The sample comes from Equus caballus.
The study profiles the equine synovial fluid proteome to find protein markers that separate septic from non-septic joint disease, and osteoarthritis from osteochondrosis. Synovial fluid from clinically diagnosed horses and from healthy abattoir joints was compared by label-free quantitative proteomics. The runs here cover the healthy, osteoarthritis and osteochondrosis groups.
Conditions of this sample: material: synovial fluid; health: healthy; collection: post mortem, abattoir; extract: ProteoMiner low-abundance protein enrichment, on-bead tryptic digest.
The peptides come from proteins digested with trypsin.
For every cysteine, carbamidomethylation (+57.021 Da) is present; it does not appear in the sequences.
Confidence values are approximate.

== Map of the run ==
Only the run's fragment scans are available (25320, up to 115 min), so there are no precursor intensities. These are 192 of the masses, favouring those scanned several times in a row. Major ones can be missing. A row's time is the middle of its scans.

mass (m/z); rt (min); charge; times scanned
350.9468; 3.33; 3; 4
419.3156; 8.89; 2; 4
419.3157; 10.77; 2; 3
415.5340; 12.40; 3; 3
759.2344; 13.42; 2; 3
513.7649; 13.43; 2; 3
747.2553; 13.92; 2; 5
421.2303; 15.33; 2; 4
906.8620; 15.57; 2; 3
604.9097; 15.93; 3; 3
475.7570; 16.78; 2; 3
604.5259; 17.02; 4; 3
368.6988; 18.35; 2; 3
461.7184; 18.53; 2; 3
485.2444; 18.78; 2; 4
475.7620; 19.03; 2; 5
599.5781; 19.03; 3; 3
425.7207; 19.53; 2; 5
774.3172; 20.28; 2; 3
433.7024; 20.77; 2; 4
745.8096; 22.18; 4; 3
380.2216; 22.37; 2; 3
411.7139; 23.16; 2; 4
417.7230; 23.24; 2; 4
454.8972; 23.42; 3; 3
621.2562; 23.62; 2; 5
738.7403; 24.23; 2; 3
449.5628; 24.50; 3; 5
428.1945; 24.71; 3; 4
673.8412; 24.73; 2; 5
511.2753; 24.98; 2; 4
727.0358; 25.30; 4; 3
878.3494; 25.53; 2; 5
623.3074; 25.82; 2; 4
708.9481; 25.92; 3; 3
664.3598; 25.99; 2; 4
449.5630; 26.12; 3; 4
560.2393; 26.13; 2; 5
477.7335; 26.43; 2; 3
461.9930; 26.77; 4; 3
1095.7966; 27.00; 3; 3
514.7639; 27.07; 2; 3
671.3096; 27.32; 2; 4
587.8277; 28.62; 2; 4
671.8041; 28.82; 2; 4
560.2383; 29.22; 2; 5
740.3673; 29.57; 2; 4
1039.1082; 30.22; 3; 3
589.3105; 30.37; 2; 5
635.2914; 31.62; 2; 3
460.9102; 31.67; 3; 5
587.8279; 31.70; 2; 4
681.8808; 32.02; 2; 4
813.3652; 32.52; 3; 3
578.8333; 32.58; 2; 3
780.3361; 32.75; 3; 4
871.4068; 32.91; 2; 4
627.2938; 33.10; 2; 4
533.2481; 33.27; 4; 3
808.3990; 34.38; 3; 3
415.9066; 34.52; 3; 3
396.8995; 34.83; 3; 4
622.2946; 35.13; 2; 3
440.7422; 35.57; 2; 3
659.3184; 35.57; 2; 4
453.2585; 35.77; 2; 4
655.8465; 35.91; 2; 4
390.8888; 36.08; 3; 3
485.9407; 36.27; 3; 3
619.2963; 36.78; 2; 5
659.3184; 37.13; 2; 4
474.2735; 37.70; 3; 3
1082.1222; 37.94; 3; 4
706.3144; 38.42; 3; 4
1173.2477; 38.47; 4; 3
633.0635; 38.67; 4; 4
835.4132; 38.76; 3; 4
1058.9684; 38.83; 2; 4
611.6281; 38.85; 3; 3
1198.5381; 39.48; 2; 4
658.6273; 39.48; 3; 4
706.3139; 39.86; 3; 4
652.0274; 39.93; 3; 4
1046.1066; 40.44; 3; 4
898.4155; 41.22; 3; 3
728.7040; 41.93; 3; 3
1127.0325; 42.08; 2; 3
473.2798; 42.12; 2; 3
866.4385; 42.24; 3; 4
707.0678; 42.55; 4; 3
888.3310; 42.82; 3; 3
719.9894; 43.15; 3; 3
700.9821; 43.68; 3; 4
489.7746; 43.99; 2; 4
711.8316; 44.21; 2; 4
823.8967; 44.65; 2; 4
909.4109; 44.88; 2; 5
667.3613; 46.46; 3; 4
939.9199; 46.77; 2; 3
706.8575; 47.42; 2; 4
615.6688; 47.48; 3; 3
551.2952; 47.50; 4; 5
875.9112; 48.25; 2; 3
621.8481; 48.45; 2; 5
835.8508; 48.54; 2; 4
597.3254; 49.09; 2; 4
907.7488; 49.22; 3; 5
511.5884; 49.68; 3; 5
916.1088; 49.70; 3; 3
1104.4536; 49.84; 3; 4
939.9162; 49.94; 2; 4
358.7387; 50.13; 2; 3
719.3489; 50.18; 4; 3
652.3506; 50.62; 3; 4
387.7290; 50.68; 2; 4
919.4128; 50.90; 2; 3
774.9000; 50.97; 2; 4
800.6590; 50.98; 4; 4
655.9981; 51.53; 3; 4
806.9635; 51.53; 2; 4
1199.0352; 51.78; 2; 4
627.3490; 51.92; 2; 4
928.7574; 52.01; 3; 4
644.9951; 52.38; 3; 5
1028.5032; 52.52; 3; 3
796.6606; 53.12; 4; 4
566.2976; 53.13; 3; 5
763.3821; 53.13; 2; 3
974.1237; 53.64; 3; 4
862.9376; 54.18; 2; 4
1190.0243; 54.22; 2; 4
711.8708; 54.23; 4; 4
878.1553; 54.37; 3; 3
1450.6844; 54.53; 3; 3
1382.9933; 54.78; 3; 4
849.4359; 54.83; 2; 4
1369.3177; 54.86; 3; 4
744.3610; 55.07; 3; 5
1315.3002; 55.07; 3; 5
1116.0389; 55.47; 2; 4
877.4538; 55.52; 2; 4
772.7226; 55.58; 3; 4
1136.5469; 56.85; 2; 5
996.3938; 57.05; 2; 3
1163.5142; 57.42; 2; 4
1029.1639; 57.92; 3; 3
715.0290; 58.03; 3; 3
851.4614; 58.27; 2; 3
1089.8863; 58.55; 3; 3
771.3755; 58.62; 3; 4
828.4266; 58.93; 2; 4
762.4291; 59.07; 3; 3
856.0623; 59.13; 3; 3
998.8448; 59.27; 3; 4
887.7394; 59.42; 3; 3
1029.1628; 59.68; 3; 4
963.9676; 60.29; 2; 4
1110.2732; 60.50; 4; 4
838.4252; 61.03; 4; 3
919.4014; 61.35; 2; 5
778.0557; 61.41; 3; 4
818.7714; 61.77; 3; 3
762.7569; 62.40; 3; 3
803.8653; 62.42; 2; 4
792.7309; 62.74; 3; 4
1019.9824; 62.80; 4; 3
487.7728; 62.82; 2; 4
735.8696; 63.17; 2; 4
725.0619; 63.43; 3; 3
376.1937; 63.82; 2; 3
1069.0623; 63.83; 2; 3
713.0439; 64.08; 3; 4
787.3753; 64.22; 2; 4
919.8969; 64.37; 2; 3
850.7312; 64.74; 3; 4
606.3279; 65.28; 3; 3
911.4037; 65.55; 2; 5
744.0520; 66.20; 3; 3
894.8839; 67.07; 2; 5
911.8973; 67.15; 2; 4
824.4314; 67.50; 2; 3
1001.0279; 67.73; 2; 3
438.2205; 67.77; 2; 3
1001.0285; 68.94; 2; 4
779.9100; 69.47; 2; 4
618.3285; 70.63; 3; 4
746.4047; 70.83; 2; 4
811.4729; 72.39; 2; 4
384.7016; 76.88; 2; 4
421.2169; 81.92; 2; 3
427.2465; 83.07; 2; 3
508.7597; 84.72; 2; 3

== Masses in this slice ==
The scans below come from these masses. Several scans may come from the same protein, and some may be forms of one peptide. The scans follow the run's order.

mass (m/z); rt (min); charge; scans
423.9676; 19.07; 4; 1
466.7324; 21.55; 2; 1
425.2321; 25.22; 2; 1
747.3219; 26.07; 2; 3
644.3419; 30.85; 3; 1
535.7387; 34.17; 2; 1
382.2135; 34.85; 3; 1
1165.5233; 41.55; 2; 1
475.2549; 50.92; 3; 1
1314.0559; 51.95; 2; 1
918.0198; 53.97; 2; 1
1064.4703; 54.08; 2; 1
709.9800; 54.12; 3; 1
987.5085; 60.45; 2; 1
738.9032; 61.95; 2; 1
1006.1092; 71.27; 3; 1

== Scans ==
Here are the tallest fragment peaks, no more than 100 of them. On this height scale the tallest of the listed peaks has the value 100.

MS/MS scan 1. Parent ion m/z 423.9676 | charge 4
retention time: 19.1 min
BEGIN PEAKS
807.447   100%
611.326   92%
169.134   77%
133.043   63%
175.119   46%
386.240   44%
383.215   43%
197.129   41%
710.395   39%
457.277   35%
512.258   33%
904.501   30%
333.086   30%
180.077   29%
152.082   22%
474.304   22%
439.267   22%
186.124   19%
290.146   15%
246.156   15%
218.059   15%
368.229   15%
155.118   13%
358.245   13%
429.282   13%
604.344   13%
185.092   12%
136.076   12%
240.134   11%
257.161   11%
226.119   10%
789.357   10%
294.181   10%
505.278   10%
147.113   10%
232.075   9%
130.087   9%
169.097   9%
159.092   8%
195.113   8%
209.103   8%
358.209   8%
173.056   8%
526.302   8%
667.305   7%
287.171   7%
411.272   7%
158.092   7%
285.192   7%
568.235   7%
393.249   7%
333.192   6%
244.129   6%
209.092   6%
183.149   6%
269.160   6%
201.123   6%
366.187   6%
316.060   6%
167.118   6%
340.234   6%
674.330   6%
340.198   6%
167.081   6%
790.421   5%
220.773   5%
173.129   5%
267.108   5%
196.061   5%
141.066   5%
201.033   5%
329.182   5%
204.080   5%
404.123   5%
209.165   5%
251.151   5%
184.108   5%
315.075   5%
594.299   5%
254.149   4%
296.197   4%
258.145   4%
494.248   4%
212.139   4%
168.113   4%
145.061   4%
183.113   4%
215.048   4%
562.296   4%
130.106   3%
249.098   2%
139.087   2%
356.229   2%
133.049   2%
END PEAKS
Annotation: 175.12 is y1+ +R | 246.16 is y2+ +A | 383.22 is y3+ +H | 512.26 is y4+ +E | 611.33 is y5+ +V | 710.40 is y6+ +V | 807.45 is y7+ +P | 904.50 is y8+ +P | 186.12 is b2+ +KG | 287.17 is b3+ +T | 386.24 is b4+ +V | 457.28 is b5+ +A | 674.33 is b7+ +CG | 789.36 is b8+ +D | 158.09 is y1-NH3+ | 366.19 is y3-NH3+ | 494.25 is y4-H2O+ | 594.30 is y5-NH3+ | 790.42 is y7-NH3+ | 168.11 is b2-H2O+ | 169.10 is b2-NH3+ | 269.16 is b3-H2O+ | 368.23 is b4-H2O+ | 439.27 is b5-H2O+ | 358.25 is a4+ | 429.28 is a5+ | 145.06 is GD-CO internal | 167.12 is PP-CO internal | 169.13 is PV-CO internal | 173.06 is GD internal | 173.13 is TV-CO internal | 183.11 is TV-H2O internal | 195.11 is PP internal | 197.13 is PV internal | 201.12 is TV internal | 204.08 is AC-CO internal | 209.10 is HA internal | 218.06 is CG internal | 232.08 is AC internal | 240.13 is GTV-H2O internal | 249.10 is EH-H2O internal | 258.15 is GTV internal | 267.11 is EH internal | 294.18 is PPV internal | 296.20 is PVV internal | 329.18 is GTVA internal | 333.09 is CGD internal | 393.25 is PPVV internal | 404.12 is ACGD internal | 562.30 is PVVEH internal | 133.04 is imm. C(cam)
Call: KGTVACGDPPVVEHAR (very strong)
Source protein: Aggrecan core protein (ACAN, F7C3C6)

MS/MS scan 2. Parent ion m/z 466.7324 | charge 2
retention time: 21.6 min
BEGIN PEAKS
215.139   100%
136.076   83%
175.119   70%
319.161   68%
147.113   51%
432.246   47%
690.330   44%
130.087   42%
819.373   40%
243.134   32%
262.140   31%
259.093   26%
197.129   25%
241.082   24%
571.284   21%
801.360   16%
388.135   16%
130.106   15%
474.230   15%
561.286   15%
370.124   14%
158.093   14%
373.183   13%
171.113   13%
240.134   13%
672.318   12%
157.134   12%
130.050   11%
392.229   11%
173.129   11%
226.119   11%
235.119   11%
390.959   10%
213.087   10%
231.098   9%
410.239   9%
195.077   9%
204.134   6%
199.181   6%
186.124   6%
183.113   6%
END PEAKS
Annotation: 147.11 is y1+ +K | 262.14 is y2+ +D | 561.29 is y5+ +LDA | 690.33 is y6+ +E | 819.37 is y7+ +E | 243.13 is b2+ +LE | 130.09 is y1-NH3+ | 672.32 is y6-H2O+ | 801.36 is y7-H2O+ | 215.14 is a2+
Call: LEELDADK (strong)
Source protein: ATP-binding cassette sub-family F member 2 (ABCF2, A0A5F5PNE7)

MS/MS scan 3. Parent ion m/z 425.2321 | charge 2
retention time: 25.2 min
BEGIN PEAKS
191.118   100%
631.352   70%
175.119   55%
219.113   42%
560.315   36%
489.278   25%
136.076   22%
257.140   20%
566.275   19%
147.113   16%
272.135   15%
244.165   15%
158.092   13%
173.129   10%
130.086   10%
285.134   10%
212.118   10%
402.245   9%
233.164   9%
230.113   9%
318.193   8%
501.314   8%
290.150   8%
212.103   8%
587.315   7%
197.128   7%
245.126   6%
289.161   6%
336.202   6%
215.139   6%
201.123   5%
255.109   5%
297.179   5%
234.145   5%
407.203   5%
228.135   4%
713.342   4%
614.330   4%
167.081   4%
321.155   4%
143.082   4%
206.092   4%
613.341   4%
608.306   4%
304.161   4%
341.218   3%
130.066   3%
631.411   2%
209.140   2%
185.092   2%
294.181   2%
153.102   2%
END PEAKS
Annotation: 175.12 is y1+ +R | 289.16 is y2+ +N | 402.25 is y3+ +I | 489.28 is y4+ +S | 560.32 is y5+ +A | 631.35 is y6+ +A | 219.11 is b2+ +AF | 290.15 is b3+ +A | 158.09 is y1-NH3+ | 613.34 is y6-H2O+ | 614.33 is y6-NH3+ | 191.12 is a2+ | 143.08 is AA internal | 173.13 is SI-CO internal | 201.12 is SI internal | 212.10 is AAS-H2O internal | 228.14 is IN internal | 230.11 is AAS internal
Call: AFAASINR (very strong)
Source protein: Neutrophil cytosol factor 2 (NCF2, F6T8Y6)

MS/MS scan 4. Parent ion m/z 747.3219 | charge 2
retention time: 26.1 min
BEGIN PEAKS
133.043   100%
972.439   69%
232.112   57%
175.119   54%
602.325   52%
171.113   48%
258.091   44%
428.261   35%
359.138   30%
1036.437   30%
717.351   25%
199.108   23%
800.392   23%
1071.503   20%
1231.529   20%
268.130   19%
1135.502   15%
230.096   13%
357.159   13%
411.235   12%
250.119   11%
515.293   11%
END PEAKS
Annotation: 175.12 is y1+ +R | 428.26 is y4+ +PGV | 515.29 is y5+ +S | 602.33 is y6+ +S | 717.35 is y7+ +D | 1036.44 is y10+ +GDM(ox) | 1135.50 is y11+ +V | 199.11 is b2+ +TP | 359.14 is b3+ +C | 411.24 is y4-NH3+ | 800.39 is y8-CH4SO+ | 972.44 is y10-CH4SO+ | 1071.50 is y11-CH4SO+ | 1231.53 is y12-CH4SO+ | 171.11 is a2+ | 230.10 is PC-CO internal | 258.09 is PC internal | 357.16 is PCV internal | 133.04 is imm. C(cam)
Call: TPCVGDM(ox)DSSPGVR (very strong)
Source protein: Aggrecan core protein (ACAN, F7C3C6)

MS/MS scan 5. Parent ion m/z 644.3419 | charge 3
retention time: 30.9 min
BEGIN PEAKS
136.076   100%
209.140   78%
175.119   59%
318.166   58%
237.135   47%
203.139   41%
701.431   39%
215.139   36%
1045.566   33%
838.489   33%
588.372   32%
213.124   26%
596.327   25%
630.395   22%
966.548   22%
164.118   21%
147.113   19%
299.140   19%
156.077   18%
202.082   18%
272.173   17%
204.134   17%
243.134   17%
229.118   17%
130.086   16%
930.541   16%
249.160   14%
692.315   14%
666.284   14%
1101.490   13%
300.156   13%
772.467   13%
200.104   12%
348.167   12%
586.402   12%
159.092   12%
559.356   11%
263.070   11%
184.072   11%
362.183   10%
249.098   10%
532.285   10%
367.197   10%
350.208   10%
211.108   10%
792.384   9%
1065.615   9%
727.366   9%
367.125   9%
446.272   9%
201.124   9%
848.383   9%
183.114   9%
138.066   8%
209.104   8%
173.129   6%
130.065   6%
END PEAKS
Annotation: 175.12 is y1+ +R | 446.27 is y4+ +SAL | 559.36 is y5+ +L | 630.40 is y6+ +A | 701.43 is y7+ +A | 838.49 is y8+ +H | 966.55 is y9+ +Q | 1065.62 is y10+ +V | 237.14 is b2+ +HV | 666.28 is b6+ | 348.17 is b3-H2O+ | 848.38 is b8-H2O+ | 209.14 is a2+
Call: HVEEGNVTVQHAALSALR (very strong)
Source protein: Rap1 GTPase-GDP dissociation stimulator 1 (RAP1GDS1, A0A9L0T351)

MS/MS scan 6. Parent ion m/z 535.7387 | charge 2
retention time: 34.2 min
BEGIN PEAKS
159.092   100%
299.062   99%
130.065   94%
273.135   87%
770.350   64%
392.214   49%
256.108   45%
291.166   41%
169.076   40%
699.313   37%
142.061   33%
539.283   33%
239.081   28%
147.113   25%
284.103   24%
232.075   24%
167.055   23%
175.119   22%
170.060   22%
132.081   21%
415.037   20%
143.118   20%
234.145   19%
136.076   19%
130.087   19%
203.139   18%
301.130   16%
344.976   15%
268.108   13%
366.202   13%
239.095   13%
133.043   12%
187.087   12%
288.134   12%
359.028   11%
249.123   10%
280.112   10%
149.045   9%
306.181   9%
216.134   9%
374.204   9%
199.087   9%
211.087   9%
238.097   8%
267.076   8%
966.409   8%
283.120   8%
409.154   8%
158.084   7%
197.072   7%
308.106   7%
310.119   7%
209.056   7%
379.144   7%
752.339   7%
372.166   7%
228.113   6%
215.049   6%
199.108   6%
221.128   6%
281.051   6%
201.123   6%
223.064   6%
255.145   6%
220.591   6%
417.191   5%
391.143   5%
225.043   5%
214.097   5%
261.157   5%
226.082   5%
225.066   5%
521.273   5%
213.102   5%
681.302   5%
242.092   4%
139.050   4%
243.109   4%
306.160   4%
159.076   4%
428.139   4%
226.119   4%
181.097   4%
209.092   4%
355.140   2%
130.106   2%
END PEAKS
Annotation: 147.11 is y1+ +K | 234.15 is y2+ +S | 291.17 is y3+ +G | 392.21 is y4+ +T | 539.28 is y5+ +F | 699.31 is y6+ +C | 770.35 is y7+ +A | 301.13 is b2+ +NW | 372.17 is b3+ +A | 130.09 is y1-NH3+ | 216.13 is y2-H2O+ | 374.20 is y4-H2O+ | 521.27 is y5-H2O+ | 681.30 is y6-H2O+ | 752.34 is y7-H2O+ | 283.12 is b2-H2O+ | 284.10 is b2-NH3+ | 355.14 is b3-NH3+ | 273.14 is a2+ | 379.14 is ACF internal | 391.14 is CFT-H2O internal | 409.15 is CFT internal | 133.04 is imm. C(cam) | 159.09 is imm. W
Call: NWACFTGSK (very strong)
Source protein: Dipeptidyl peptidase 1 (CTSC, A0A3Q2LHV6)

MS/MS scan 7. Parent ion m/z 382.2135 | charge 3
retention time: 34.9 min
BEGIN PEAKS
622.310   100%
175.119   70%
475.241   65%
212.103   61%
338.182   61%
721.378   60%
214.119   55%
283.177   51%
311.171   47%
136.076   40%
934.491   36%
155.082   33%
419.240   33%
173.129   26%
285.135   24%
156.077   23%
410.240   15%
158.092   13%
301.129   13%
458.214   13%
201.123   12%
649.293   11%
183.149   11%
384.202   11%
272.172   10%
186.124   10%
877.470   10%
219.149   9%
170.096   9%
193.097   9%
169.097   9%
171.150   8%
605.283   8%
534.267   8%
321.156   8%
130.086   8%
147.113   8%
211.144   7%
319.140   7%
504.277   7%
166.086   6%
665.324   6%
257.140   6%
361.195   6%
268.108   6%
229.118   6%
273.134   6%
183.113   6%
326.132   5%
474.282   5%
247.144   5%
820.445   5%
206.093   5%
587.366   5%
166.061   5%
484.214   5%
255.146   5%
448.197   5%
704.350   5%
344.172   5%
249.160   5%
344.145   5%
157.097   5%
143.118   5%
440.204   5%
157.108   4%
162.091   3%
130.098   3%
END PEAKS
Annotation: 175.12 is y1+ +R | 338.18 is y2+ +Y | 475.24 is y3+ +H | 622.31 is y4+ +F | 721.38 is y5+ +V | 361.20 is y5++ | 820.45 is y6+ +V | 877.47 is y7+ +G | 934.49 is y8+ +G | 211.14 is b2+ +LP | 157.11 is y1-H2O+ | 158.09 is y1-NH3+ | 321.16 is y2-NH3+ | 458.21 is y3-NH3+ | 605.28 is y4-NH3+ | 704.35 is y5-NH3+ | 183.15 is a2+ | 155.08 is PG internal | 157.10 is GV internal | 212.10 is PGG internal | 214.12 is GGV internal | 219.15 is VF-CO internal | 247.14 is VF internal | 257.14 is FH-CO internal | 273.13 is HY-CO internal | 285.14 is FH internal | 301.13 is HY internal | 311.17 is PGGV internal | 384.20 is VFH internal | 410.24 is PGGVV internal | 448.20 is FHY internal | 136.08 is imm. Y
Call: LPGGVVFHYR (very strong)
Source protein: Aggrecan core protein (ACAN, F7C3C6)

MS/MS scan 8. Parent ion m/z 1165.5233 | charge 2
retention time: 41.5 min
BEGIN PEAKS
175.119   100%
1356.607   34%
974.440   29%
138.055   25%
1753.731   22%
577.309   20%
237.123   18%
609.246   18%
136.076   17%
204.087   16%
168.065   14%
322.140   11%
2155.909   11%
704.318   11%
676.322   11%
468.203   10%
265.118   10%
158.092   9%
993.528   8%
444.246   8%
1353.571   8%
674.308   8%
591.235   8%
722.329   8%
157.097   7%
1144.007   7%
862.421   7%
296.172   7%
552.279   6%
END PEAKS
Annotation: 175.12 is y1+ +R | 552.28 is y4+ +YVD | 974.44 is y7+ +VYC | 1353.57 is y10+ +TYD | 1753.73 is y14+ | 265.12 is b2+ +TY | 322.14 is b3+ +G | 577.31 is b5+ +VR | 1356.61 is b12+ | 158.09 is y1-NH3+ | 237.12 is a2+ | 157.10 is GV internal | 136.08 is imm. Y
Call: TYGVRPSSETYDVYCYVDR (strong)
Source protein: Aggrecan core protein (ACAN, F7C3C6)

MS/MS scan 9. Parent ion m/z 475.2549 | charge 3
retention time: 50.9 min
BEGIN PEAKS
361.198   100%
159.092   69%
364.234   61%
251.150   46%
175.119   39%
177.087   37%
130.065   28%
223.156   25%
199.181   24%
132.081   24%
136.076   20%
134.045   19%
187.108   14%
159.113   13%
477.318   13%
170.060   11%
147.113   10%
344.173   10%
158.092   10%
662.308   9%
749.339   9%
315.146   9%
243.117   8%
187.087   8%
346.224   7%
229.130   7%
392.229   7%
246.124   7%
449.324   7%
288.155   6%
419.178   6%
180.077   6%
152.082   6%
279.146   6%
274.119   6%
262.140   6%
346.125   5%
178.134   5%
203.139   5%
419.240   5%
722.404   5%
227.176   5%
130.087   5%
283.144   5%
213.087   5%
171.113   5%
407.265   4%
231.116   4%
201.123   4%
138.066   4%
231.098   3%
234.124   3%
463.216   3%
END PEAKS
Annotation: 175.12 is y1+ +R | 361.20 is y2+ +W | 662.31 is y4+ +WD | 749.34 is y5+ +S | 227.18 is b2+ +IL | 364.23 is b3+ +H | 477.32 is b4+ +L | 158.09 is y1-NH3+ | 344.17 is y2-NH3+ | 346.22 is b3-H2O+ | 199.18 is a2+ | 449.32 is a4+ | 223.16 is LH-CO internal | 246.12 is SW-CO internal | 251.15 is LH internal | 274.12 is SW internal | 159.09 is imm. W
Call: ILHLPTSWDWR (very strong)
Source protein: Dipeptidyl peptidase 1 (CTSC, A0A3Q2LHV6)

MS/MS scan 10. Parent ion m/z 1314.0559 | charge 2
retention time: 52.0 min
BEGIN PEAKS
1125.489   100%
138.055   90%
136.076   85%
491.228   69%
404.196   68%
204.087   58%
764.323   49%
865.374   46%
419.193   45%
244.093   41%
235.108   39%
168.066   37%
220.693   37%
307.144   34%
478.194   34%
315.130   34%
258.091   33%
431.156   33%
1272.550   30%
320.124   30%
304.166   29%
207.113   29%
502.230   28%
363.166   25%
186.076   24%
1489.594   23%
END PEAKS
Annotation: 307.14 is y2+ +CK | 404.20 is y3+ +P | 491.23 is y4+ +S | 764.32 is y7+ +GTD | 865.37 is y8+ +T | 1125.49 is y10+ +PY | 1272.55 is y11+ +F | 1489.59 is y13+ +GC | 235.11 is b2+ +YA | 363.17 is b3+ +Q | 478.19 is b4+ +D | 207.11 is a2+ | 244.09 is QD internal | 258.09 is PC internal | 304.17 is FGV internal | 315.13 is AQD internal | 320.12 is DFG internal | 419.19 is DFGV internal | 136.08 is imm. Y
Call: YAQDFGVVEEGCFPYTGTDSPCK (very strong)
Source protein: Dipeptidyl peptidase 1 (CTSC, A0A3Q2LHV6)

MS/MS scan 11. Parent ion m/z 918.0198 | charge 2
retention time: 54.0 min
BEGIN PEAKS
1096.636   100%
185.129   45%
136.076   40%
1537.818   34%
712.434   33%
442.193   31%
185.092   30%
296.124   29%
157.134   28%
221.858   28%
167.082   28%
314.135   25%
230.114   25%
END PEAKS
Annotation: 712.43 is y6+ | 1096.64 is y10+ | 1537.82 is y14+ | 185.13 is b2+ +AL | 157.13 is a2+ | 167.08 is PS-H2O internal | 185.09 is PS internal | 296.12 is PSE-H2O internal | 314.14 is PSE internal | 442.19 is PSEQ internal
Call: ALIPSEQPSSLPEVVLR (strong)
Source protein: Bridging integrator 2 (BIN2, F6XI92)

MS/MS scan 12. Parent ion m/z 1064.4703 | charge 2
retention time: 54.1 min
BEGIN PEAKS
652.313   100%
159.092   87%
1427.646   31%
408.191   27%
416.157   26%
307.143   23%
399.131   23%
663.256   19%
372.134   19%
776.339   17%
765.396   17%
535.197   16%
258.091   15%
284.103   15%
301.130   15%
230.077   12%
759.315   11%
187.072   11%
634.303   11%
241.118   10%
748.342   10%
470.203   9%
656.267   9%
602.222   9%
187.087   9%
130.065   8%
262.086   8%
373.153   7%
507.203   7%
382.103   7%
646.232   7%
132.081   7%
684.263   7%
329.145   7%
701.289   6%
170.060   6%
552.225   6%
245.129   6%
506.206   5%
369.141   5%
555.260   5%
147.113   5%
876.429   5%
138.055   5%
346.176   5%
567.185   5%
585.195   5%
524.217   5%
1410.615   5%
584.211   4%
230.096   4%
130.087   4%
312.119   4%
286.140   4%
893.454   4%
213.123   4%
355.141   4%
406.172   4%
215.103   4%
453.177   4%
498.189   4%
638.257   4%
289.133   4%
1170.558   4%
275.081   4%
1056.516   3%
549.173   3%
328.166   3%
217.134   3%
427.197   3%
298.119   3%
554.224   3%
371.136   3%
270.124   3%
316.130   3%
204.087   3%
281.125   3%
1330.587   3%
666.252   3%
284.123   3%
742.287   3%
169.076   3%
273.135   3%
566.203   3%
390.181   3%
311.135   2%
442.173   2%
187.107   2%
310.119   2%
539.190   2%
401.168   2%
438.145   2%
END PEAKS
Annotation: 147.11 is y1+ +K | 307.14 is y2+ +C | 408.19 is y3+ +T | 555.26 is y4+ +F | 652.31 is y5+ +P | 765.40 is y6+ +L | 893.45 is y7+ +Q | 1056.52 is y8+ +Y | 1170.56 is y9+ +N | 1330.59 is y10+ +C | 1427.65 is y11+ +P | 187.07 is b2+ +GE | 373.15 is b3+ +W | 602.22 is b5+ +ND | 701.29 is b6+ +V | 130.09 is y1-NH3+ | 289.13 is y2-H2O+ | 390.18 is y3-H2O+ | 634.30 is y5-H2O+ | 876.43 is y7-NH3+ | 1410.62 is y11-NH3+ | 355.14 is b3-H2O+ | 584.21 is b5-H2O+ | 585.20 is b5-NH3+ | 684.26 is b6-NH3+ | 187.11 is DV-CO internal | 215.10 is DV internal | 217.13 is PF-CO internal | 230.08 is ND internal | 230.10 is PC-CO internal | 245.13 is PF internal | 258.09 is PC internal | 262.09 is TC internal | 273.14 is WN-CO internal | 275.08 is CN internal | 298.12 is EW-H2O internal | 301.13 is WN internal | 316.13 is EW internal | 328.17 is PFT-H2O internal | 329.15 is NDV internal | 346.18 is PFT internal | 372.13 is PCN internal | 406.17 is NYQ internal | 416.16 is WND internal | 438.15 is CNY internal | 506.21 is PFTC internal | 535.20 is PCNY internal | 566.20 is CNYQ internal | 663.26 is PCNYQ internal | 776.34 is PCNYQL internal | 159.09 is imm. W
Call: GEWNDVPCNYQLPFTCK (very strong)
Source protein: Aggrecan core protein (ACAN, F7C3C6)

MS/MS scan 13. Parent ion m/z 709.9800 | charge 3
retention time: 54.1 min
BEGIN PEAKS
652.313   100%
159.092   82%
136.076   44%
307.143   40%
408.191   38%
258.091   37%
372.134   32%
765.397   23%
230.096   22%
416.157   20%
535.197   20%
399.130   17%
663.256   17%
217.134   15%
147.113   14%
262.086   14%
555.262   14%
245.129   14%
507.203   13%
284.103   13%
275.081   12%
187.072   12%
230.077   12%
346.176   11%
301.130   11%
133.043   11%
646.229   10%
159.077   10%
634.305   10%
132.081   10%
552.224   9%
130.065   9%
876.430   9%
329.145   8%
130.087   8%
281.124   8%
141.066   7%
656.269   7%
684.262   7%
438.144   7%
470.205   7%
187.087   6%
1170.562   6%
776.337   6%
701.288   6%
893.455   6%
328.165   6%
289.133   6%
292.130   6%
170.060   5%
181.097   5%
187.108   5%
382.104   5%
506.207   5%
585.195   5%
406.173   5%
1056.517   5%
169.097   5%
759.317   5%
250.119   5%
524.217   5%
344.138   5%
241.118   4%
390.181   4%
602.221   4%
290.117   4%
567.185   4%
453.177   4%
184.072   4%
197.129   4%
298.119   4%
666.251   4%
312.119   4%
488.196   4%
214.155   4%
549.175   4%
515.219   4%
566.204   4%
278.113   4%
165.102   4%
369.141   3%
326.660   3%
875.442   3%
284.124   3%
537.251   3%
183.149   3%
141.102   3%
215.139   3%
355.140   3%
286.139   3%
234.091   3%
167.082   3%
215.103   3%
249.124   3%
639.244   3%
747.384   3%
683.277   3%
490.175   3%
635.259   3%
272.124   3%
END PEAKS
Same neutral mass as scan 12, in a different charge state and at about the same time. Shared peaks include scan 12's y2+, y3+, y4+, y5+, y6+, y7+, y8+ and y9+.
Annotation: 147.11 is y1+ +K | 307.14 is y2+ +C | 408.19 is y3+ +T | 555.26 is y4+ +F | 652.31 is y5+ +P | 326.66 is y5++ | 765.40 is y6+ +L | 893.46 is y7+ +Q | 1056.52 is y8+ +Y | 1170.56 is y9+ +N | 187.07 is b2+ +GE | 602.22 is b5+ +WND | 701.29 is b6+ +V | 130.09 is y1-NH3+ | 289.13 is y2-H2O+ | 290.12 is y2-NH3+ | 390.18 is y3-H2O+ | 537.25 is y4-H2O+ | 634.31 is y5-H2O+ | 747.38 is y6-H2O+ | 875.44 is y7-H2O+ | 876.43 is y7-NH3+ | 355.14 is b3-H2O+ | 585.20 is b5-NH3+ | 683.28 is b6-H2O+ | 684.26 is b6-NH3+ | 159.08 is a2+ | 187.11 is DV-CO internal | 197.13 is VP internal | 215.10 is DV internal | 217.13 is PF-CO internal | 230.08 is ND internal | 230.10 is PC-CO internal | 234.09 is TC-CO internal | 245.13 is PF internal | 249.12 is FT internal | 250.12 is NY-CO internal | 258.09 is PC internal | 262.09 is TC internal | 275.08 is CN internal | 278.11 is NY internal | 292.13 is YQ internal | 301.13 is WN internal | 328.17 is PFT-H2O internal | 329.15 is NDV internal | 346.18 is PFT internal | 372.13 is PCN internal | 406.17 is NYQ internal | 416.16 is WND internal | 438.14 is CNY internal | 506.21 is PFTC internal | 535.20 is PCNY internal | 566.20 is CNYQ internal | 663.26 is PCNYQ internal | 776.34 is PCNYQL internal | 133.04 is imm. C(cam) | 136.08 is imm. Y | 159.09 is imm. W
Call: GEWNDVPCNYQLPFTCK (very strong)
Source protein: Aggrecan core protein (ACAN, F7C3C6)

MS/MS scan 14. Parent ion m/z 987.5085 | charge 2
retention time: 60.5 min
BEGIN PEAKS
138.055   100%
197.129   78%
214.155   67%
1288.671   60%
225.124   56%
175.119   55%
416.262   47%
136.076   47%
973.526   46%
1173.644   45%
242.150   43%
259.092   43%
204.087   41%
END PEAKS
Annotation: 175.12 is y1+ +R | 416.26 is y3+ +QL | 973.53 is y8+ | 1173.64 is y10+ +SL | 1288.67 is y11+ +D | 242.15 is b2+ +QL | 225.12 is b2-NH3+ | 214.16 is a2+ | 259.09 is EE internal
Call: QLEESVDSLSEELVQLR (strong)
Source protein: Kinesin-like protein (KIF5B, A0A9L0RR41)

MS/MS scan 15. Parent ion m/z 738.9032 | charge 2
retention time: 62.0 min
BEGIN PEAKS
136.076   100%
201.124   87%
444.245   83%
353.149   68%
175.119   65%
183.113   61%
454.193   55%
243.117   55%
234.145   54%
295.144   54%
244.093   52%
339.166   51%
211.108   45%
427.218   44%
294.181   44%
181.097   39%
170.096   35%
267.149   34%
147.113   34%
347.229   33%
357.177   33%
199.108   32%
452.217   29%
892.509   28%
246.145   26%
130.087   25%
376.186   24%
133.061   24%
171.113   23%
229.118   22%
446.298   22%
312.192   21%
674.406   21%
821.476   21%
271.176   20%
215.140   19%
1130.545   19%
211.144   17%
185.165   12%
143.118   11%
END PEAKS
Annotation: 147.11 is y1+ +K | 234.15 is y2+ +S | 347.23 is y3+ +I | 446.30 is y4+ +V | 674.41 is y6+ +LD | 821.48 is y7+ +F | 892.51 is y8+ +A | 229.12 is b2+ +EV | 357.18 is b3+ +Q | 130.09 is y1-NH3+ | 211.11 is b2-H2O+ | 339.17 is b3-H2O+ | 454.19 is b4-H2O+ | 201.12 is a2+ | 376.19 is FLD internal
Call: EVQDLAFLDVISK (very strong)
Source protein: Rap1 GTPase-GDP dissociation stimulator 1 (RAP1GDS1, A0A9L0T351)

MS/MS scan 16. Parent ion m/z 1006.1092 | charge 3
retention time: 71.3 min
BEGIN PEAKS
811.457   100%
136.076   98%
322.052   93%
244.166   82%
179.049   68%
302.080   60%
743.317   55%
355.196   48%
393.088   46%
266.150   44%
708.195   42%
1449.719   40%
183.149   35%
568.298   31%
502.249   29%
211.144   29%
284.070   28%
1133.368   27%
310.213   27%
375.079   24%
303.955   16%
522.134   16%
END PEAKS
Annotation: none
Call: no reliable match

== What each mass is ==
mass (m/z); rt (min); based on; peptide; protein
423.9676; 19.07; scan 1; KGTVACGDPPVVEHAR; ACAN
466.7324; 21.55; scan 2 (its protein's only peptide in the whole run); LEELDADK; ABCF2 (rests on one peptide)
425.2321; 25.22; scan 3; AFAASINR; NCF2
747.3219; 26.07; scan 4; TPCVGDM(ox)DSSPGVR; ACAN
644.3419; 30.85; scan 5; HVEEGNVTVQHAALSALR; RAP1GDS1
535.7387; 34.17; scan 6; NWACFTGSK; CTSC
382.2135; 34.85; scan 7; LPGGVVFHYR; ACAN
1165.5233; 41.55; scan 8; TYGVRPSSETYDVYCYVDR; ACAN
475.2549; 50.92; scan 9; ILHLPTSWDWR; CTSC
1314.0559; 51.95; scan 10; YAQDFGVVEEGCFPYTGTDSPCK; CTSC
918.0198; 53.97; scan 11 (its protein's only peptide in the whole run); ALIPSEQPSSLPEVVLR; BIN2 (rests on one peptide)
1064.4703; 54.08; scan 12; GEWNDVPCNYQLPFTCK; ACAN
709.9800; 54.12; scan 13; GEWNDVPCNYQLPFTCK; ACAN
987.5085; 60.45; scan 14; QLEESVDSLSEELVQLR; KIF5B
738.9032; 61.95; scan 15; EVQDLAFLDVISK; RAP1GDS1
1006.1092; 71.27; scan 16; not assigned; -

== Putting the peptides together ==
- Scans 1, 4, 7, 8, 12 and 13: 5 peptides of Aggrecan core protein (ACAN, F7C3C6). These scans cover residues 480-489, 549-581 and 2560-2592 of its 2665 residues.
- Scans 5 and 15: 2 peptides of Rap1 GTPase-GDP dissociation stimulator 1 (RAP1GDS1, A0A9L0T351). These scans cover residues 382-399 and 584-596 of its 620 residues.
- Scans 6, 9 and 10: 3 peptides of Dipeptidyl peptidase 1 (CTSC, A0A3Q2LHV6). These scans cover residues 233-241, 328-338 and 410-432 of its 563 residues.